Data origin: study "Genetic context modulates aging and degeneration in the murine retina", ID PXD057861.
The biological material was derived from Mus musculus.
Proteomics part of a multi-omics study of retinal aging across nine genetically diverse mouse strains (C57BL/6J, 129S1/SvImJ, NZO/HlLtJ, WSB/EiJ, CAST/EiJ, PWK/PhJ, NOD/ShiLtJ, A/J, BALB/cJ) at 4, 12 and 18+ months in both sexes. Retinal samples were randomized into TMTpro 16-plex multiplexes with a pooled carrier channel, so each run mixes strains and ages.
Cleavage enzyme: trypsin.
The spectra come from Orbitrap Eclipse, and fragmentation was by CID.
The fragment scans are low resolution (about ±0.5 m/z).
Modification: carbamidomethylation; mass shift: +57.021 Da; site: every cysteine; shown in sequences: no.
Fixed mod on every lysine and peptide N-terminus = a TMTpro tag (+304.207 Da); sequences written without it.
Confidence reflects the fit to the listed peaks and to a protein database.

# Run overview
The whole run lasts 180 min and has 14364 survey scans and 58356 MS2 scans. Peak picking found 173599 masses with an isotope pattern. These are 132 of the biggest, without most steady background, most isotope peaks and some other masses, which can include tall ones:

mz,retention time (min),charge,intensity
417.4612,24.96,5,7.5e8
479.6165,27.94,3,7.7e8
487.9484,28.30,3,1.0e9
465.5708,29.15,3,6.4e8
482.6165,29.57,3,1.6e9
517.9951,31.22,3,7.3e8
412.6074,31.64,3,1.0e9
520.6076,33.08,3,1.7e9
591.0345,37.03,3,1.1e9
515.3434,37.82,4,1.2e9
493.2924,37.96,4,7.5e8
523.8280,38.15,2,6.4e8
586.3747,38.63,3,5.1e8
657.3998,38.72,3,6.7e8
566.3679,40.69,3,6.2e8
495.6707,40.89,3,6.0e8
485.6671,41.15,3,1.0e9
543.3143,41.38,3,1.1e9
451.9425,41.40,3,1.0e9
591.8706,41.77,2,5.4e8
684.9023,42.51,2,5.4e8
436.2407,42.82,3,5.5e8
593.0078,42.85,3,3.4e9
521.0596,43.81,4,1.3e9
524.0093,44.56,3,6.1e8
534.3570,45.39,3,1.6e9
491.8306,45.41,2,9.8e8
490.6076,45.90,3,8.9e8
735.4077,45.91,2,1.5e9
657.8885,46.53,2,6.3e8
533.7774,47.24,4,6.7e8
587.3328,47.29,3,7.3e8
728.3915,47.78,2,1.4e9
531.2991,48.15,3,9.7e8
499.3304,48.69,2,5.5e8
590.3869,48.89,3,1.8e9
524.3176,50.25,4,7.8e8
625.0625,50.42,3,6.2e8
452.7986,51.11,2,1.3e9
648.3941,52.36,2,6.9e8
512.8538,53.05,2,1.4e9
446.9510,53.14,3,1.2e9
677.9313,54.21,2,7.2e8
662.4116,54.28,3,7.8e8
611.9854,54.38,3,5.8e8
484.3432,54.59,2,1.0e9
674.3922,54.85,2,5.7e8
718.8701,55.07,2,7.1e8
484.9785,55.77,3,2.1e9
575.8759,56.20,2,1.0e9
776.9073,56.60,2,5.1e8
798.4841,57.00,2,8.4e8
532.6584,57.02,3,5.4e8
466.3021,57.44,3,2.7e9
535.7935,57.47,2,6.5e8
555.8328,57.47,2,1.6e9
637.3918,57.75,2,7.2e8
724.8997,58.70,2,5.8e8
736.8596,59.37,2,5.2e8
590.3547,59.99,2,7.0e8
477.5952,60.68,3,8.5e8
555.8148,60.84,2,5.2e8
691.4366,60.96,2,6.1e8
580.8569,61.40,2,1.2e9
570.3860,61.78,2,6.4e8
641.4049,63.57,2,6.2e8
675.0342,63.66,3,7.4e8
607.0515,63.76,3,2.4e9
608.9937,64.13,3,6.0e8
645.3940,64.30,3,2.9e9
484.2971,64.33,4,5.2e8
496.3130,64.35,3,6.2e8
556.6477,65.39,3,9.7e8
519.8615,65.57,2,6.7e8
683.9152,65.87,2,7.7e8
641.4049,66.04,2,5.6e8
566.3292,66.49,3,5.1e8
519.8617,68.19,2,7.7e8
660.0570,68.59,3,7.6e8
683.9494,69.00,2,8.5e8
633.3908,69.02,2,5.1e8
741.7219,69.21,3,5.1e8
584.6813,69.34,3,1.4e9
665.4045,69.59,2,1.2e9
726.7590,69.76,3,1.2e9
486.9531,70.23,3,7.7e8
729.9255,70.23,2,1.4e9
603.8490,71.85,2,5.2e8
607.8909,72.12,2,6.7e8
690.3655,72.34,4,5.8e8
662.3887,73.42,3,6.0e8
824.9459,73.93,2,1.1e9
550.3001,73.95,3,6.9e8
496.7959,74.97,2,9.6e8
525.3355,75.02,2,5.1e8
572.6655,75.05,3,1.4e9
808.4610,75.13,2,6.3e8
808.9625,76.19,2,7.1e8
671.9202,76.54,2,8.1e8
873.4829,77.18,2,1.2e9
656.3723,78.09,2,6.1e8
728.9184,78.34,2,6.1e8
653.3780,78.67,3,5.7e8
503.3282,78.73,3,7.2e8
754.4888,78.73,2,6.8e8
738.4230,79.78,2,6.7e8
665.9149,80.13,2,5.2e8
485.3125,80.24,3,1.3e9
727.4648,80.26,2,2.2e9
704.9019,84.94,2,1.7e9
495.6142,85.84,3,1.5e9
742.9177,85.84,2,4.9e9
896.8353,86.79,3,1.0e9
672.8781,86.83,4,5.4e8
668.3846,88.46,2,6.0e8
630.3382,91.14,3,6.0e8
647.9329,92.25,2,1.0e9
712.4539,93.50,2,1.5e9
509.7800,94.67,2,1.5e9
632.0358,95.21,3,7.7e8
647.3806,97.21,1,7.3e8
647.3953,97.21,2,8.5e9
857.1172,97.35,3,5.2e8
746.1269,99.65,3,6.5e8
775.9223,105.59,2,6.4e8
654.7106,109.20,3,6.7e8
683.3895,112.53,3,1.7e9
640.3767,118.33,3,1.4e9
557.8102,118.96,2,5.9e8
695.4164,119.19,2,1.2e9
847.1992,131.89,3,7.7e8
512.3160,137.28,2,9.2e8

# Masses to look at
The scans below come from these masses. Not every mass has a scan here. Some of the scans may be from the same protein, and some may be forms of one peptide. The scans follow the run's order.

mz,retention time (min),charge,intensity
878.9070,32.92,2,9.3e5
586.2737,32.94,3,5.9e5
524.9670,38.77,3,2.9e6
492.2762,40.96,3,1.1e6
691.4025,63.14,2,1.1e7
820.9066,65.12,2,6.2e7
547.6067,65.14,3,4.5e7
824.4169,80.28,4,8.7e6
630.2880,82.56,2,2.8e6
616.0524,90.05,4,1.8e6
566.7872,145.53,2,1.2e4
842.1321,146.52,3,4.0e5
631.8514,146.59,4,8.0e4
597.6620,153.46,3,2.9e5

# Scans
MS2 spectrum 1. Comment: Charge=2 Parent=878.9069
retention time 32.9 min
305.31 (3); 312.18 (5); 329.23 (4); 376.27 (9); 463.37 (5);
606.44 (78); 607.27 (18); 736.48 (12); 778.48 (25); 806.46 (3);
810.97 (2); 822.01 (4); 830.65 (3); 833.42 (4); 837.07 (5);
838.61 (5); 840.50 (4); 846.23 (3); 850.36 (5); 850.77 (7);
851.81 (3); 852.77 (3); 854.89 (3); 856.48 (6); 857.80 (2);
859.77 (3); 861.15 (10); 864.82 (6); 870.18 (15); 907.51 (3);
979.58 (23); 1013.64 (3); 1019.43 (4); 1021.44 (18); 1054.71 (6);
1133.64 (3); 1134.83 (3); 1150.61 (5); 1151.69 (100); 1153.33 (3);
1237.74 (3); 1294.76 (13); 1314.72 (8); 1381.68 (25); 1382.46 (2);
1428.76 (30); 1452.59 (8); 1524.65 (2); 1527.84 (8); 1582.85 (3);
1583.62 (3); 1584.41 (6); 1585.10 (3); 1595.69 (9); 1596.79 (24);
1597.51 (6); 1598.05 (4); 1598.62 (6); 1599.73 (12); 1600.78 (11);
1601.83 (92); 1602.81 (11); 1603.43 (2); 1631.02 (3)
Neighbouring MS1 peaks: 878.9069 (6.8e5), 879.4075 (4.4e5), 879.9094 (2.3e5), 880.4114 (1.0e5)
Labelled peaks: 329.23 y3 +PGR; 606.44 y5 +YN; 778.48 y7 +GD; 907.51 y8 +E; 1021.44 y9 +N; 1150.61 y10 +E; 1237.74 y11 +S; 1294.76 y12 +G; 1381.68 y13 +S; 376.27 b1 +A; 463.37 b2 +S; 736.48 b5 +GSE; 979.58 b7 +NE; 1151.69 b9 +GD; 1314.72 b10 +Y; 1428.76 b11 +N; 1582.85 b13 +PG; 833.42 b6-NH3; 870.18 p-H2O++; 607.27 y5 13C
Interpretation: ASGSENEGDYNPGR, probability 99%
From: DNA topoisomerase 2-beta (Top2b, Q64511)

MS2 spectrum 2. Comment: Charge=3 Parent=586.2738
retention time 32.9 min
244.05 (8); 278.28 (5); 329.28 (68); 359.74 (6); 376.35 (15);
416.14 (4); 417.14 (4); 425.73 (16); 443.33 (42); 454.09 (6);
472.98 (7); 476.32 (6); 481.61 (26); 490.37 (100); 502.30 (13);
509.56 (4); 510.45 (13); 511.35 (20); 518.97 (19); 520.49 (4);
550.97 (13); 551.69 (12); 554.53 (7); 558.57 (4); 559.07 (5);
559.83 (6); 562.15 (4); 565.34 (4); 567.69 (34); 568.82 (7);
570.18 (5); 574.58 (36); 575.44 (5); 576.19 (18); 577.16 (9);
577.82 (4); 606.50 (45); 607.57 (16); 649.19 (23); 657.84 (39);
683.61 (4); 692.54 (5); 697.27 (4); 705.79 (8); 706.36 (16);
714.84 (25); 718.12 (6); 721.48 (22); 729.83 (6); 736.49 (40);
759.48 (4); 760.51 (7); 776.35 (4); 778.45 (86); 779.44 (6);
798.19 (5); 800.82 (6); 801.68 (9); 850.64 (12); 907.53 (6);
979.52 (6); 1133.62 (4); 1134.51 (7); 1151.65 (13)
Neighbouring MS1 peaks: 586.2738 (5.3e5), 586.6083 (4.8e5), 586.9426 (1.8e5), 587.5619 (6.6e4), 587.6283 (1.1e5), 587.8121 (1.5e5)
The same neutral mass as scan 1, at another charge and at about the same time. The peaks in common include that scan's b1, b5, b7, b9, y3, y5, y7 and y8.
Labelled peaks: 329.28 y3 +PGR; 443.33 y4 +N; 606.50 y5 +Y; 721.48 y6 +D; 778.45 y7 +G; 907.53 y8 +E; 511.35 y9++ +N; 376.35 b1 +A; 520.49 b3 +SG; 736.49 b5 +SE; 850.64 b6 +N; 979.52 b7 +E; 490.37 b7++; 518.97 b8++ +G; 1151.65 b9 +D; 657.84 b10++ +Y; 714.84 b11++ +N; 481.61 b7-H2O++; 502.30 b3-H2O or y9-H2O++; 576.19 y10++ or b9++; 607.57 y5 13C; 779.44 y7 13C
Interpretation: ASGSENEGDYNPGR, probability 99%
From: DNA topoisomerase 2-beta (Top2b, Q64511)

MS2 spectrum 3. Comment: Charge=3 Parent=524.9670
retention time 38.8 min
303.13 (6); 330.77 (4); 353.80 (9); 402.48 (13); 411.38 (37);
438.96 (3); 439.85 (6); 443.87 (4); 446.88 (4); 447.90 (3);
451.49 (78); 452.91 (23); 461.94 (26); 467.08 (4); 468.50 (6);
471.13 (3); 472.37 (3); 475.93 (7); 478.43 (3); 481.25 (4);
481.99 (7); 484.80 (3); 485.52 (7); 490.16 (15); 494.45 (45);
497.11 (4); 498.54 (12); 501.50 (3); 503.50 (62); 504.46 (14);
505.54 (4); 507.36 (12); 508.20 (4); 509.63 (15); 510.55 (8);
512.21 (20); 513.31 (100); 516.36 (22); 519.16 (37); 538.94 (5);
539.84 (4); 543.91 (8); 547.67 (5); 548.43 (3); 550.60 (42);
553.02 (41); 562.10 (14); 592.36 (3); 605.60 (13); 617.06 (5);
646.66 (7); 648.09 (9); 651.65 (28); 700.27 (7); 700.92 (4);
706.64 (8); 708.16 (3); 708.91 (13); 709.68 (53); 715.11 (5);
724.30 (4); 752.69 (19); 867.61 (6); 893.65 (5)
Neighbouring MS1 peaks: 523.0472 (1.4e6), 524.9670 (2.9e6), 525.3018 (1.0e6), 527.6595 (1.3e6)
Labelled peaks: 451.49 y1 +K; 550.60 y2 +V; 651.65 y3 +T; 752.69 y4 +T; 867.61 y5 +D; 468.50 b1 +Y; 605.60 b2 +H; 706.64 b3 +T; 353.80 b3++; 411.38 b4++ +D; 461.94 b5++ +T; 562.10 b7++ +TV; 402.48 b4-H2O++; 452.91 b5-H2O++; 503.50 b6-H2O++; 553.02 b7-H2O++ or y7++; 519.16 p-H2O+++
Interpretation: YHTDTTVK, probability 99%
From: DNA topoisomerase 2-beta (Top2b, Q64511) (or a close relative)

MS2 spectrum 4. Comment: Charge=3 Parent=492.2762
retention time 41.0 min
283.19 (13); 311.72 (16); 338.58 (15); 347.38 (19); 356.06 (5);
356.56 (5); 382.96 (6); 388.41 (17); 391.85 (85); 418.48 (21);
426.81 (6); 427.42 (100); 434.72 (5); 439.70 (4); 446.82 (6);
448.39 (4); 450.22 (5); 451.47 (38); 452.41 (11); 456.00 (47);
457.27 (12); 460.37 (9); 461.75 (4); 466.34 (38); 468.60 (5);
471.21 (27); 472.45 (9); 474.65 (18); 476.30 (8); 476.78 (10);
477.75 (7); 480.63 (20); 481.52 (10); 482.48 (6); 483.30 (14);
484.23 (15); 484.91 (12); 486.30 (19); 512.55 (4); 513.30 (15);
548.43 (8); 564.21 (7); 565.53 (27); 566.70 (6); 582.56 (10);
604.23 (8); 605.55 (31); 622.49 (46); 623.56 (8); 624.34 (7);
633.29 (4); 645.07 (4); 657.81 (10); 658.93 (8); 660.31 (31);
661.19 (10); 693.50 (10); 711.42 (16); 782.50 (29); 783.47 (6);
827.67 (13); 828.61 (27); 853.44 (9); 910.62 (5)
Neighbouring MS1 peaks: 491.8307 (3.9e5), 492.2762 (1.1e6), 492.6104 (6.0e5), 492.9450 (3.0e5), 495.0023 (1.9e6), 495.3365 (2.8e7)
Labelled peaks: 451.47 y1 +K; 565.53 y2 +N; 622.49 y3 +G; 693.50 y4 +A; 347.38 y4++; 582.56 b2 +YN; 711.42 b3 +E; 782.50 b4 +A; 391.85 b4++; 853.44 b5 +A; 427.42 b5++; 910.62 b6 +G; 456.00 b6++; 548.43 y2-NH3; 418.48 b5-H2O++; 452.41 y1 13C; 566.70 y2 13C; 623.56 y3 13C; 783.47 b4 13C
Interpretation: YNEAAGNK, probability 99%
From: Tubulin beta-2A chain (Tubb2a, Q7TMM9)

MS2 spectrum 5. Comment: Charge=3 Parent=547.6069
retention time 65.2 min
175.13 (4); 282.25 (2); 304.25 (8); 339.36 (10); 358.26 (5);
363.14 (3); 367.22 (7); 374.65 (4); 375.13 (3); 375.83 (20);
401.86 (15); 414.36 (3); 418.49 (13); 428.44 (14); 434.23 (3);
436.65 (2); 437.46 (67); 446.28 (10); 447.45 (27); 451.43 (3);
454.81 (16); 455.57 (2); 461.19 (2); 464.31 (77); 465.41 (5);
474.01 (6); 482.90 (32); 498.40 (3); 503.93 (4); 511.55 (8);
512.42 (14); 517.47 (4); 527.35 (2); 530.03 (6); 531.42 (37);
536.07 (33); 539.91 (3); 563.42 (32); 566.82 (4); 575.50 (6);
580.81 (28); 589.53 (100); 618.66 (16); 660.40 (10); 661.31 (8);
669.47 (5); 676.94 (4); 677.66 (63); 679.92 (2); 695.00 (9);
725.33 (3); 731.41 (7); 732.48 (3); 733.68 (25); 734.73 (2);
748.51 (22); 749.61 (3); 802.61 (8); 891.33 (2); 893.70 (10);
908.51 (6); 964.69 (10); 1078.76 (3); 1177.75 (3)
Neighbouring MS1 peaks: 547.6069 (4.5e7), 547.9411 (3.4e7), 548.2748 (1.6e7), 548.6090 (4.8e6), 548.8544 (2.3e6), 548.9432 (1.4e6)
Labelled peaks: 304.25 y2 +ER; 464.31 y3 +C; 563.42 y4 +V; 677.66 y5 +N; 339.36 y5++; 748.51 y6 +A; 375.13 y6++; 908.51 y7 +C; 454.81 y7++; 512.42 y8++ +D; 418.49 b1 +L; 531.42 b2 +L; 618.66 b3 +S; 733.68 b4 +D; 893.70 b5 +C; 447.45 b5++; 964.69 b6 +A; 482.90 b6++; 1078.76 b7 +N; 539.91 b7++; 1177.75 b8 +V; 589.53 b8++; 669.47 b9++ +C; 474.01 b6-H2O++; 660.40 y5-NH3 or b9-H2O++; 465.41 y3 13C; 734.73 b4 13C; 749.61 y6 13C
Interpretation: LLSDCANVCER, probability 99%
From: Beta-crystallin A2 (Cryba2, Q9JJV1)

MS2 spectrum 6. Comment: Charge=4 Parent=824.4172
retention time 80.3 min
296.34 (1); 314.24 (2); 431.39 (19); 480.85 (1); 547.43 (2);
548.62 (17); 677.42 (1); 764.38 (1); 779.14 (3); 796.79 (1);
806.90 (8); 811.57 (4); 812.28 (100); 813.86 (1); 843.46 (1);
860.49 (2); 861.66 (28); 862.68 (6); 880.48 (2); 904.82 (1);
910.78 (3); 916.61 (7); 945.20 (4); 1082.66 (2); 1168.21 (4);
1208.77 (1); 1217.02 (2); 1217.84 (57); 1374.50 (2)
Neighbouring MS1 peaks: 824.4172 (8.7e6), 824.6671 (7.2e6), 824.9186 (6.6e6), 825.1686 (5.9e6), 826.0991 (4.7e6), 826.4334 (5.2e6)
Labelled peaks: 548.62 y2 +PK; 861.66 y5 +PSE; 431.39 y5++; 806.90 b9++; 945.20 b11++ +FE; 1168.21 b15++; 1217.84 b16++ +V; 812.28 b16+++; 1374.50 b19++ +PSE; 862.68 y5 13C
Interpretation: DSAQKDDMIFEDCGNVPSEPK, probability 90%
From: Sodium/potassium-transporting ATPase subunit beta-1 (Atp1b1, P14094)

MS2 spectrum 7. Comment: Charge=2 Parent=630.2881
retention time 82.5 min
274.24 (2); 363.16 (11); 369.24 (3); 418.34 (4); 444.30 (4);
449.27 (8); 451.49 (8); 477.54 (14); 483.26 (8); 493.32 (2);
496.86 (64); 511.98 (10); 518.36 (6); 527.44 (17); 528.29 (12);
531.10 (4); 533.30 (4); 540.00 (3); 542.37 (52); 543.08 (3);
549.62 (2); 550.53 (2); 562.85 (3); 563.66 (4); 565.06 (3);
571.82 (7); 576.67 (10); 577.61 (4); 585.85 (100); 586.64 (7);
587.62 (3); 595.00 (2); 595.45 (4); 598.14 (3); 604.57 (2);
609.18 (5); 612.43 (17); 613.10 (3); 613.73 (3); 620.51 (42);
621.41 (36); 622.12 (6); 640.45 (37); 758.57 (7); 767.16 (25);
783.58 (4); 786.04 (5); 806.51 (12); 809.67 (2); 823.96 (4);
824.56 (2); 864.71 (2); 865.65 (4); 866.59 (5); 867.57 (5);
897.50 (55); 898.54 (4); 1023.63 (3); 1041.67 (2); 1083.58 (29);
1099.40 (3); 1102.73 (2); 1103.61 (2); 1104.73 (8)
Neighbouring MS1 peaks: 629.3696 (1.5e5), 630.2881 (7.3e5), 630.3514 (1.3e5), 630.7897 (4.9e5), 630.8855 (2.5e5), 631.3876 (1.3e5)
Labelled peaks: 363.16 y3 +WSA; 620.51 y5 +PC; 477.54 b2 +GD; 640.45 b3 +Y; 897.50 b5 +PC; 1083.58 b6 +W; 449.27 a2; 612.43 a3
Interpretation: GDYPCWSA, probability 98%
From: Beta-crystallin A2 (Cryba2, Q9JJV1)

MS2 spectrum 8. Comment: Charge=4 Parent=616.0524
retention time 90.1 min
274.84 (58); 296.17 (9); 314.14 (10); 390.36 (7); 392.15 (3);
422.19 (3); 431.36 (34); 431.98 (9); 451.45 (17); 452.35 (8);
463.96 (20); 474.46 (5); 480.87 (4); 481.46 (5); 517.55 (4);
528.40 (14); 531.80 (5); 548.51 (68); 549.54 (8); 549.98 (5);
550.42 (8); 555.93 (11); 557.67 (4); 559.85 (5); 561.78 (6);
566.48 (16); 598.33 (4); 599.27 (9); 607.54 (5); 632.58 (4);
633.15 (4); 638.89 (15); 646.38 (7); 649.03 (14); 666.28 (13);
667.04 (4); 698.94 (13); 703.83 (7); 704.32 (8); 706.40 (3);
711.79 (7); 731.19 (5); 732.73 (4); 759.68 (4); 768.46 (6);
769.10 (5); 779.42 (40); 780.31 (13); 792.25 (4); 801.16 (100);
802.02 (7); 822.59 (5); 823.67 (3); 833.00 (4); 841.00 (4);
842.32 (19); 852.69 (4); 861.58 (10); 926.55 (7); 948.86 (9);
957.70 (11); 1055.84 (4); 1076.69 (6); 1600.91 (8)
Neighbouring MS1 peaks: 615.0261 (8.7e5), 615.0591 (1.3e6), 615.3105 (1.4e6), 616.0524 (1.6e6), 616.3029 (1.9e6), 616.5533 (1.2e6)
Against scan 6, the neutral mass is about 833.46 Da lighter. Shared peaks include scan 6's y2, y5 and y5++. Moved by the same mass, divided by the ion's charge: that scan's b11++ to 528.40 (b6++ here), b16++ to 801.16 (b11++ here), b19++ to 957.70 (b14++ here).
Labelled peaks: 451.45 y1 +K; 548.51 y2 +P; 274.84 y2++; 861.58 y5 +PSE; 431.36 y5++; 480.87 y6++ +V; 566.48 y8++ +GN; 646.38 y9++ +C; 703.83 y10++ +D; 768.46 y11++ +E; 842.32 y12++ +F; 666.28 b3 +DDM; 779.42 b4 +I; 926.55 b5 +F; 463.96 b5++; 528.40 b6++ +E; 1600.91 b11; 801.16 b11++; 957.70 b14++ +PSE; 833.00 y12-H2O++; 549.54 y2 13C; 780.31 b4 13C
Interpretation: DDMIFEDCGNVPSEPK, probability 99%
From: Sodium/potassium-transporting ATPase subunit beta-1 (Atp1b1, P14094)

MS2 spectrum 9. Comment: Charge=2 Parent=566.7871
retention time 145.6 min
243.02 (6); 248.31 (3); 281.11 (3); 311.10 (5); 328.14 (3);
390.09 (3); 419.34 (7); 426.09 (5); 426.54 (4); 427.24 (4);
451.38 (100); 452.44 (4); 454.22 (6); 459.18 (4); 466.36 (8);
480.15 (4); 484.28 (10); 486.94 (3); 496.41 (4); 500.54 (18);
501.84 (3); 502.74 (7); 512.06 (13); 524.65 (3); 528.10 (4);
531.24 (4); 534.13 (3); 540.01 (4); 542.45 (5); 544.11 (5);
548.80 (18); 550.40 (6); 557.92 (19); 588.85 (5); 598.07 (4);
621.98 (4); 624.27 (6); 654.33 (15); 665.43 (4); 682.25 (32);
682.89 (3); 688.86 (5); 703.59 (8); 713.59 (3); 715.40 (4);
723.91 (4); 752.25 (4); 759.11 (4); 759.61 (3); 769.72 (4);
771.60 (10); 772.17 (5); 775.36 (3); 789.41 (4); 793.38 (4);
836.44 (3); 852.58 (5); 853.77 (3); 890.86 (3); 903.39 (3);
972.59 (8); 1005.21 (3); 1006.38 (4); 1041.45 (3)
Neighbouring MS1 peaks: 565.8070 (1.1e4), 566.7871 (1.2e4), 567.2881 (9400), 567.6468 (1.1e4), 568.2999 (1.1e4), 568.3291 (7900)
Labelled peaks: -
Interpretation: no confident match

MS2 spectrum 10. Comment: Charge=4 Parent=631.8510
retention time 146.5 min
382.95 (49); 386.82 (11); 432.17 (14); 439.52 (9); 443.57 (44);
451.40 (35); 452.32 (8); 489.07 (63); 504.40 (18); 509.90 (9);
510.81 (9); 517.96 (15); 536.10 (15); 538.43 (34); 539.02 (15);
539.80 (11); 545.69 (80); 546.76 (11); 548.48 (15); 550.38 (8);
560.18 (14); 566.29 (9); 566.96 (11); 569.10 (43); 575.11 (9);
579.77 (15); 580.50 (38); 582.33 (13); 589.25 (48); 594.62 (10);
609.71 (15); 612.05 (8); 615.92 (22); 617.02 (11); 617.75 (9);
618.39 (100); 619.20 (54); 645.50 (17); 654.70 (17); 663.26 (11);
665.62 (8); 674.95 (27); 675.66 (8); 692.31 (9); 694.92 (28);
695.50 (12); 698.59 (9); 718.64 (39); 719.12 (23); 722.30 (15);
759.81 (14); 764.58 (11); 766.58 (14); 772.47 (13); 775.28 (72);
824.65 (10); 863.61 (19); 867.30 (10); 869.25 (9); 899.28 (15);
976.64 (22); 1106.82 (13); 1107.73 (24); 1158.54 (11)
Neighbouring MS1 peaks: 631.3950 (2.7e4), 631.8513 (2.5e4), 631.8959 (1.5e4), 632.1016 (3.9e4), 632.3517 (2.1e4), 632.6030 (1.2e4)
Labelled peaks: 451.40 y1 +K; 538.43 y2 +S; 764.58 y4 +PE; 382.95 y4++; 504.40 y6++ +EN; 569.10 y7++ +E; 618.39 y8++ +V; 674.95 y9++ +I; 718.64 y10++ +S; 775.28 y11++ +I; 863.61 b5; 976.64 b6 +I; 589.25 b8++ +IS; 645.50 b9++ +I; 694.92 b10++ +V; 452.32 y1 13C
Interpretation: AIVDCIISIVEENPESK, probability 99%
From: Coatomer subunit gamma-2 (Copg2, Q9QXK3)

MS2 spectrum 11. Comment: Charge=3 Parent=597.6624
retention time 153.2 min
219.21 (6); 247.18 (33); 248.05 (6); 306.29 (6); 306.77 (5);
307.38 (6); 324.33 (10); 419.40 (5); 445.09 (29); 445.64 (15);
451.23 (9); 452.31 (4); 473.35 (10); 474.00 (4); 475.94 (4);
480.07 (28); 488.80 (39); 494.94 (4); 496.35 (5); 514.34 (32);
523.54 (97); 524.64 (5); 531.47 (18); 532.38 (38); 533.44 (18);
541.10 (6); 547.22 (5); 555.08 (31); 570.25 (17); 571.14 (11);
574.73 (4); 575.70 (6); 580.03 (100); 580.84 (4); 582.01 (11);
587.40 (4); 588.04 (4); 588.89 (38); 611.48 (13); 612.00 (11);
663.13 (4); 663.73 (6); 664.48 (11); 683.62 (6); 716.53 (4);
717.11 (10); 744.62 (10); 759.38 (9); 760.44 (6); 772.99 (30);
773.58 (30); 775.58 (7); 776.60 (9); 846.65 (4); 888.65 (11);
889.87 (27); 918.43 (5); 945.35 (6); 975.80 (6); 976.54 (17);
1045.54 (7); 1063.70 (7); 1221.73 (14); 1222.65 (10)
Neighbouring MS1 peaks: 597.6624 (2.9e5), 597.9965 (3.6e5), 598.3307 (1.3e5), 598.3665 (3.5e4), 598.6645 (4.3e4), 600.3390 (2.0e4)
Labelled peaks: 247.18 y2 +PM; 473.35 y4 +II; 570.25 y5 +P; 683.62 y6 +I; 846.65 y7 +Y; 759.38 b4; 555.08 b6++ +WY; 1221.73 b7 +I; 611.48 b7++; 716.53 b9++ +PI; 772.99 b10++ +I; 760.44 b4 13C; 1222.65 b7 13C
Interpretation: VEPEWYIPIIPM, probability 90%
From: DNA topoisomerase 2-beta (Top2b, Q64511) (or a close relative)

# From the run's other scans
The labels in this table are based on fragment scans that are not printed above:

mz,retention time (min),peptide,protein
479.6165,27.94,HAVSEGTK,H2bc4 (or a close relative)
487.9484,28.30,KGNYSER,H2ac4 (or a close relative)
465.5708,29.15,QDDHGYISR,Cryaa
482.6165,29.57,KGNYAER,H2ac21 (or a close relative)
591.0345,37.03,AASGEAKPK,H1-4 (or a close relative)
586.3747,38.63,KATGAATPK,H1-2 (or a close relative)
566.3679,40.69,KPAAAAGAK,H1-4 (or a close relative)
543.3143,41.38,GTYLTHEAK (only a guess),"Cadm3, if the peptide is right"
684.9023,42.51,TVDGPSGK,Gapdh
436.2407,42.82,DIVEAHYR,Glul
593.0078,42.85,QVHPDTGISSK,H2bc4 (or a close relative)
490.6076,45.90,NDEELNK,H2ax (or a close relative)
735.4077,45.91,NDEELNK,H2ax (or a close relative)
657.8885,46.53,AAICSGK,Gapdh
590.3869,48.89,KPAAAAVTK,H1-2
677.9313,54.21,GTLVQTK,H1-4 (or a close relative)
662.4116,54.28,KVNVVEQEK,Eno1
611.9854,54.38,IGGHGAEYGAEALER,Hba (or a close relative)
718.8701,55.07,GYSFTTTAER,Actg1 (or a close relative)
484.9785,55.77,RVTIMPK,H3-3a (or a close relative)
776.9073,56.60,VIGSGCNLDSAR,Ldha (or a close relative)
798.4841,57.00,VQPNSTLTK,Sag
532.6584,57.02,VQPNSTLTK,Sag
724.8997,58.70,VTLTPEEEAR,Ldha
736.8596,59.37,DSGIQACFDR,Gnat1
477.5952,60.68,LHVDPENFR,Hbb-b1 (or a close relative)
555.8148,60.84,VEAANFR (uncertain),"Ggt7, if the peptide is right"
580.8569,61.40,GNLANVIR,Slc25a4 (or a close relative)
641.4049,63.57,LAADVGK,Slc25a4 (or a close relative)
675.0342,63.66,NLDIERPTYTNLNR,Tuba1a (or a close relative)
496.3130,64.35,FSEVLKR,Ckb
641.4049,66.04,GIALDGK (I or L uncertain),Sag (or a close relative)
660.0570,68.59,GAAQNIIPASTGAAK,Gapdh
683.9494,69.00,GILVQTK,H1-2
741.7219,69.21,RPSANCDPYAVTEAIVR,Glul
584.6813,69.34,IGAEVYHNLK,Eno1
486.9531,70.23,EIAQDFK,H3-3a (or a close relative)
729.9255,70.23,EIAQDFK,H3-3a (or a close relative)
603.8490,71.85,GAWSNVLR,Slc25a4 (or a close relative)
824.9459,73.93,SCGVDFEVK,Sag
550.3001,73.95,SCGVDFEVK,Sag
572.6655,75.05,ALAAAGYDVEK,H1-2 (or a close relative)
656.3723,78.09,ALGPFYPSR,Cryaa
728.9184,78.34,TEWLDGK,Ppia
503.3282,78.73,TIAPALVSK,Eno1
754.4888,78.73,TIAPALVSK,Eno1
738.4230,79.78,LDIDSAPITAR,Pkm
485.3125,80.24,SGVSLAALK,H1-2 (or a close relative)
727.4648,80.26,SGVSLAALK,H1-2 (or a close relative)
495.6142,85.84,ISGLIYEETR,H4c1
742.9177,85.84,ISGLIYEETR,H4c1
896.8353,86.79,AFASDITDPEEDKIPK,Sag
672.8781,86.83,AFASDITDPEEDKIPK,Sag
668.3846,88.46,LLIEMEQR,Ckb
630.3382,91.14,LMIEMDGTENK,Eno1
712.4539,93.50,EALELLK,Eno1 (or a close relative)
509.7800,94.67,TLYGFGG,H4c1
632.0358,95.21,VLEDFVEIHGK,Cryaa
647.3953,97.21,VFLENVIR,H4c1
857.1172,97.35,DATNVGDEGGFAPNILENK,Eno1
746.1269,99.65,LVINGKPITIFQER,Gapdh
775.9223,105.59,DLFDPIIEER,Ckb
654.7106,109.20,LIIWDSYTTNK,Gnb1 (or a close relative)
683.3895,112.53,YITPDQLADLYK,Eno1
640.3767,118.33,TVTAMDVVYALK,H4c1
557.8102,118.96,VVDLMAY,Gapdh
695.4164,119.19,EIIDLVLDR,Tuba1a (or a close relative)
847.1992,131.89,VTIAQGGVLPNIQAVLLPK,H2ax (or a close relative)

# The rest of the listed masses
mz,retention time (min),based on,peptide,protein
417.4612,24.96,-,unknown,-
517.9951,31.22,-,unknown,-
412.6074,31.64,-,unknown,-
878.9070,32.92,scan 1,ASGSENEGDYNPGR,Top2b
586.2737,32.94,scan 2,ASGSENEGDYNPGR,Top2b
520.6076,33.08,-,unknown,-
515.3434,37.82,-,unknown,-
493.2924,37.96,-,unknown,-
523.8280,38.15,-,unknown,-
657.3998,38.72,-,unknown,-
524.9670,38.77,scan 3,YHTDTTVK,Top2b (or a close relative)
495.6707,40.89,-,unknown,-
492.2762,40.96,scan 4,YNEAAGNK,Tubb2a
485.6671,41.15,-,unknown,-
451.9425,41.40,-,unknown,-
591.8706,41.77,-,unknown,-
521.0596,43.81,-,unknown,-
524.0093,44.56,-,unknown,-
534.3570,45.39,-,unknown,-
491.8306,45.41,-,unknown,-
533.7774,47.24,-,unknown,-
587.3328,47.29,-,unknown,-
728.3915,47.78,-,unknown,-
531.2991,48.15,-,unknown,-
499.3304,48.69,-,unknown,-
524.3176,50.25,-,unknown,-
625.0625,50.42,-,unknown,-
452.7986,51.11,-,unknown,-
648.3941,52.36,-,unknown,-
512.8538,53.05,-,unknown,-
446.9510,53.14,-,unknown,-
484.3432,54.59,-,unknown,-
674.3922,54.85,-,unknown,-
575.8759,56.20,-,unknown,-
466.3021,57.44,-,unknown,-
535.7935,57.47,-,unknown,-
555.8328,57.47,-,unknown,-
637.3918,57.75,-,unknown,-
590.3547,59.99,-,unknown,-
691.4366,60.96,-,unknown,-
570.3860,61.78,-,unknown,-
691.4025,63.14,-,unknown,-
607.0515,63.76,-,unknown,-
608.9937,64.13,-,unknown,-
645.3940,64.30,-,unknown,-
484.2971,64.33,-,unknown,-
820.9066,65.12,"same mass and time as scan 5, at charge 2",LLSDCANVCER,Cryba2
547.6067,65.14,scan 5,LLSDCANVCER,Cryba2
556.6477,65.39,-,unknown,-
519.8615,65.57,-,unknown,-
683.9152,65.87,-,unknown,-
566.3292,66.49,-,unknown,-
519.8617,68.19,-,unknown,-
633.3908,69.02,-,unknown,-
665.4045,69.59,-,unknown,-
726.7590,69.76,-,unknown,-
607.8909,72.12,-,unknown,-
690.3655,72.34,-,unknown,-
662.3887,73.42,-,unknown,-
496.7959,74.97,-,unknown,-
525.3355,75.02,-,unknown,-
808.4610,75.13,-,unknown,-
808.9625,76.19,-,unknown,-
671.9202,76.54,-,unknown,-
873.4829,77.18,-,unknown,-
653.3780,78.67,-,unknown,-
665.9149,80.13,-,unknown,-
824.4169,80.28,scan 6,DSAQKDDMIFEDCGNVPSEPK,Atp1b1
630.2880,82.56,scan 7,GDYPCWSA,Cryba2
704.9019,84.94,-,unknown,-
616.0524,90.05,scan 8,DDMIFEDCGNVPSEPK,Atp1b1
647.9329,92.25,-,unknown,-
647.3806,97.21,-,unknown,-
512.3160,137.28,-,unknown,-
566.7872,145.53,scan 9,unknown,-
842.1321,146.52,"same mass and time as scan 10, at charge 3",AIVDCIISIVEENPESK,Copg2
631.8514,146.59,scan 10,AIVDCIISIVEENPESK,Copg2
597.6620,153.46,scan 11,VEPEWYIPIIPM,Top2b (or a close relative)

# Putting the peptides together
- Scans 1, 2, 3 and 11: 3 peptides of DNA topoisomerase 2-beta (Top2b, Q64511). These scans cover residues 845-856, 969-976 and 1536-1549 of its 1612 residues. 2 of the peptides could also come from a close relative.
- Scans 5 and 7: 2 peptides of Beta-crystallin A2 (Cryba2, Q9JJV1). These scans cover residues 29-39 and 73-80 of its 197 residues.
- Scans 6 and 8: 2 peptides of Sodium/potassium-transporting ATPase subunit beta-1 (Atp1b1, P14094). These scans cover residues 114-134 of its 304 residues.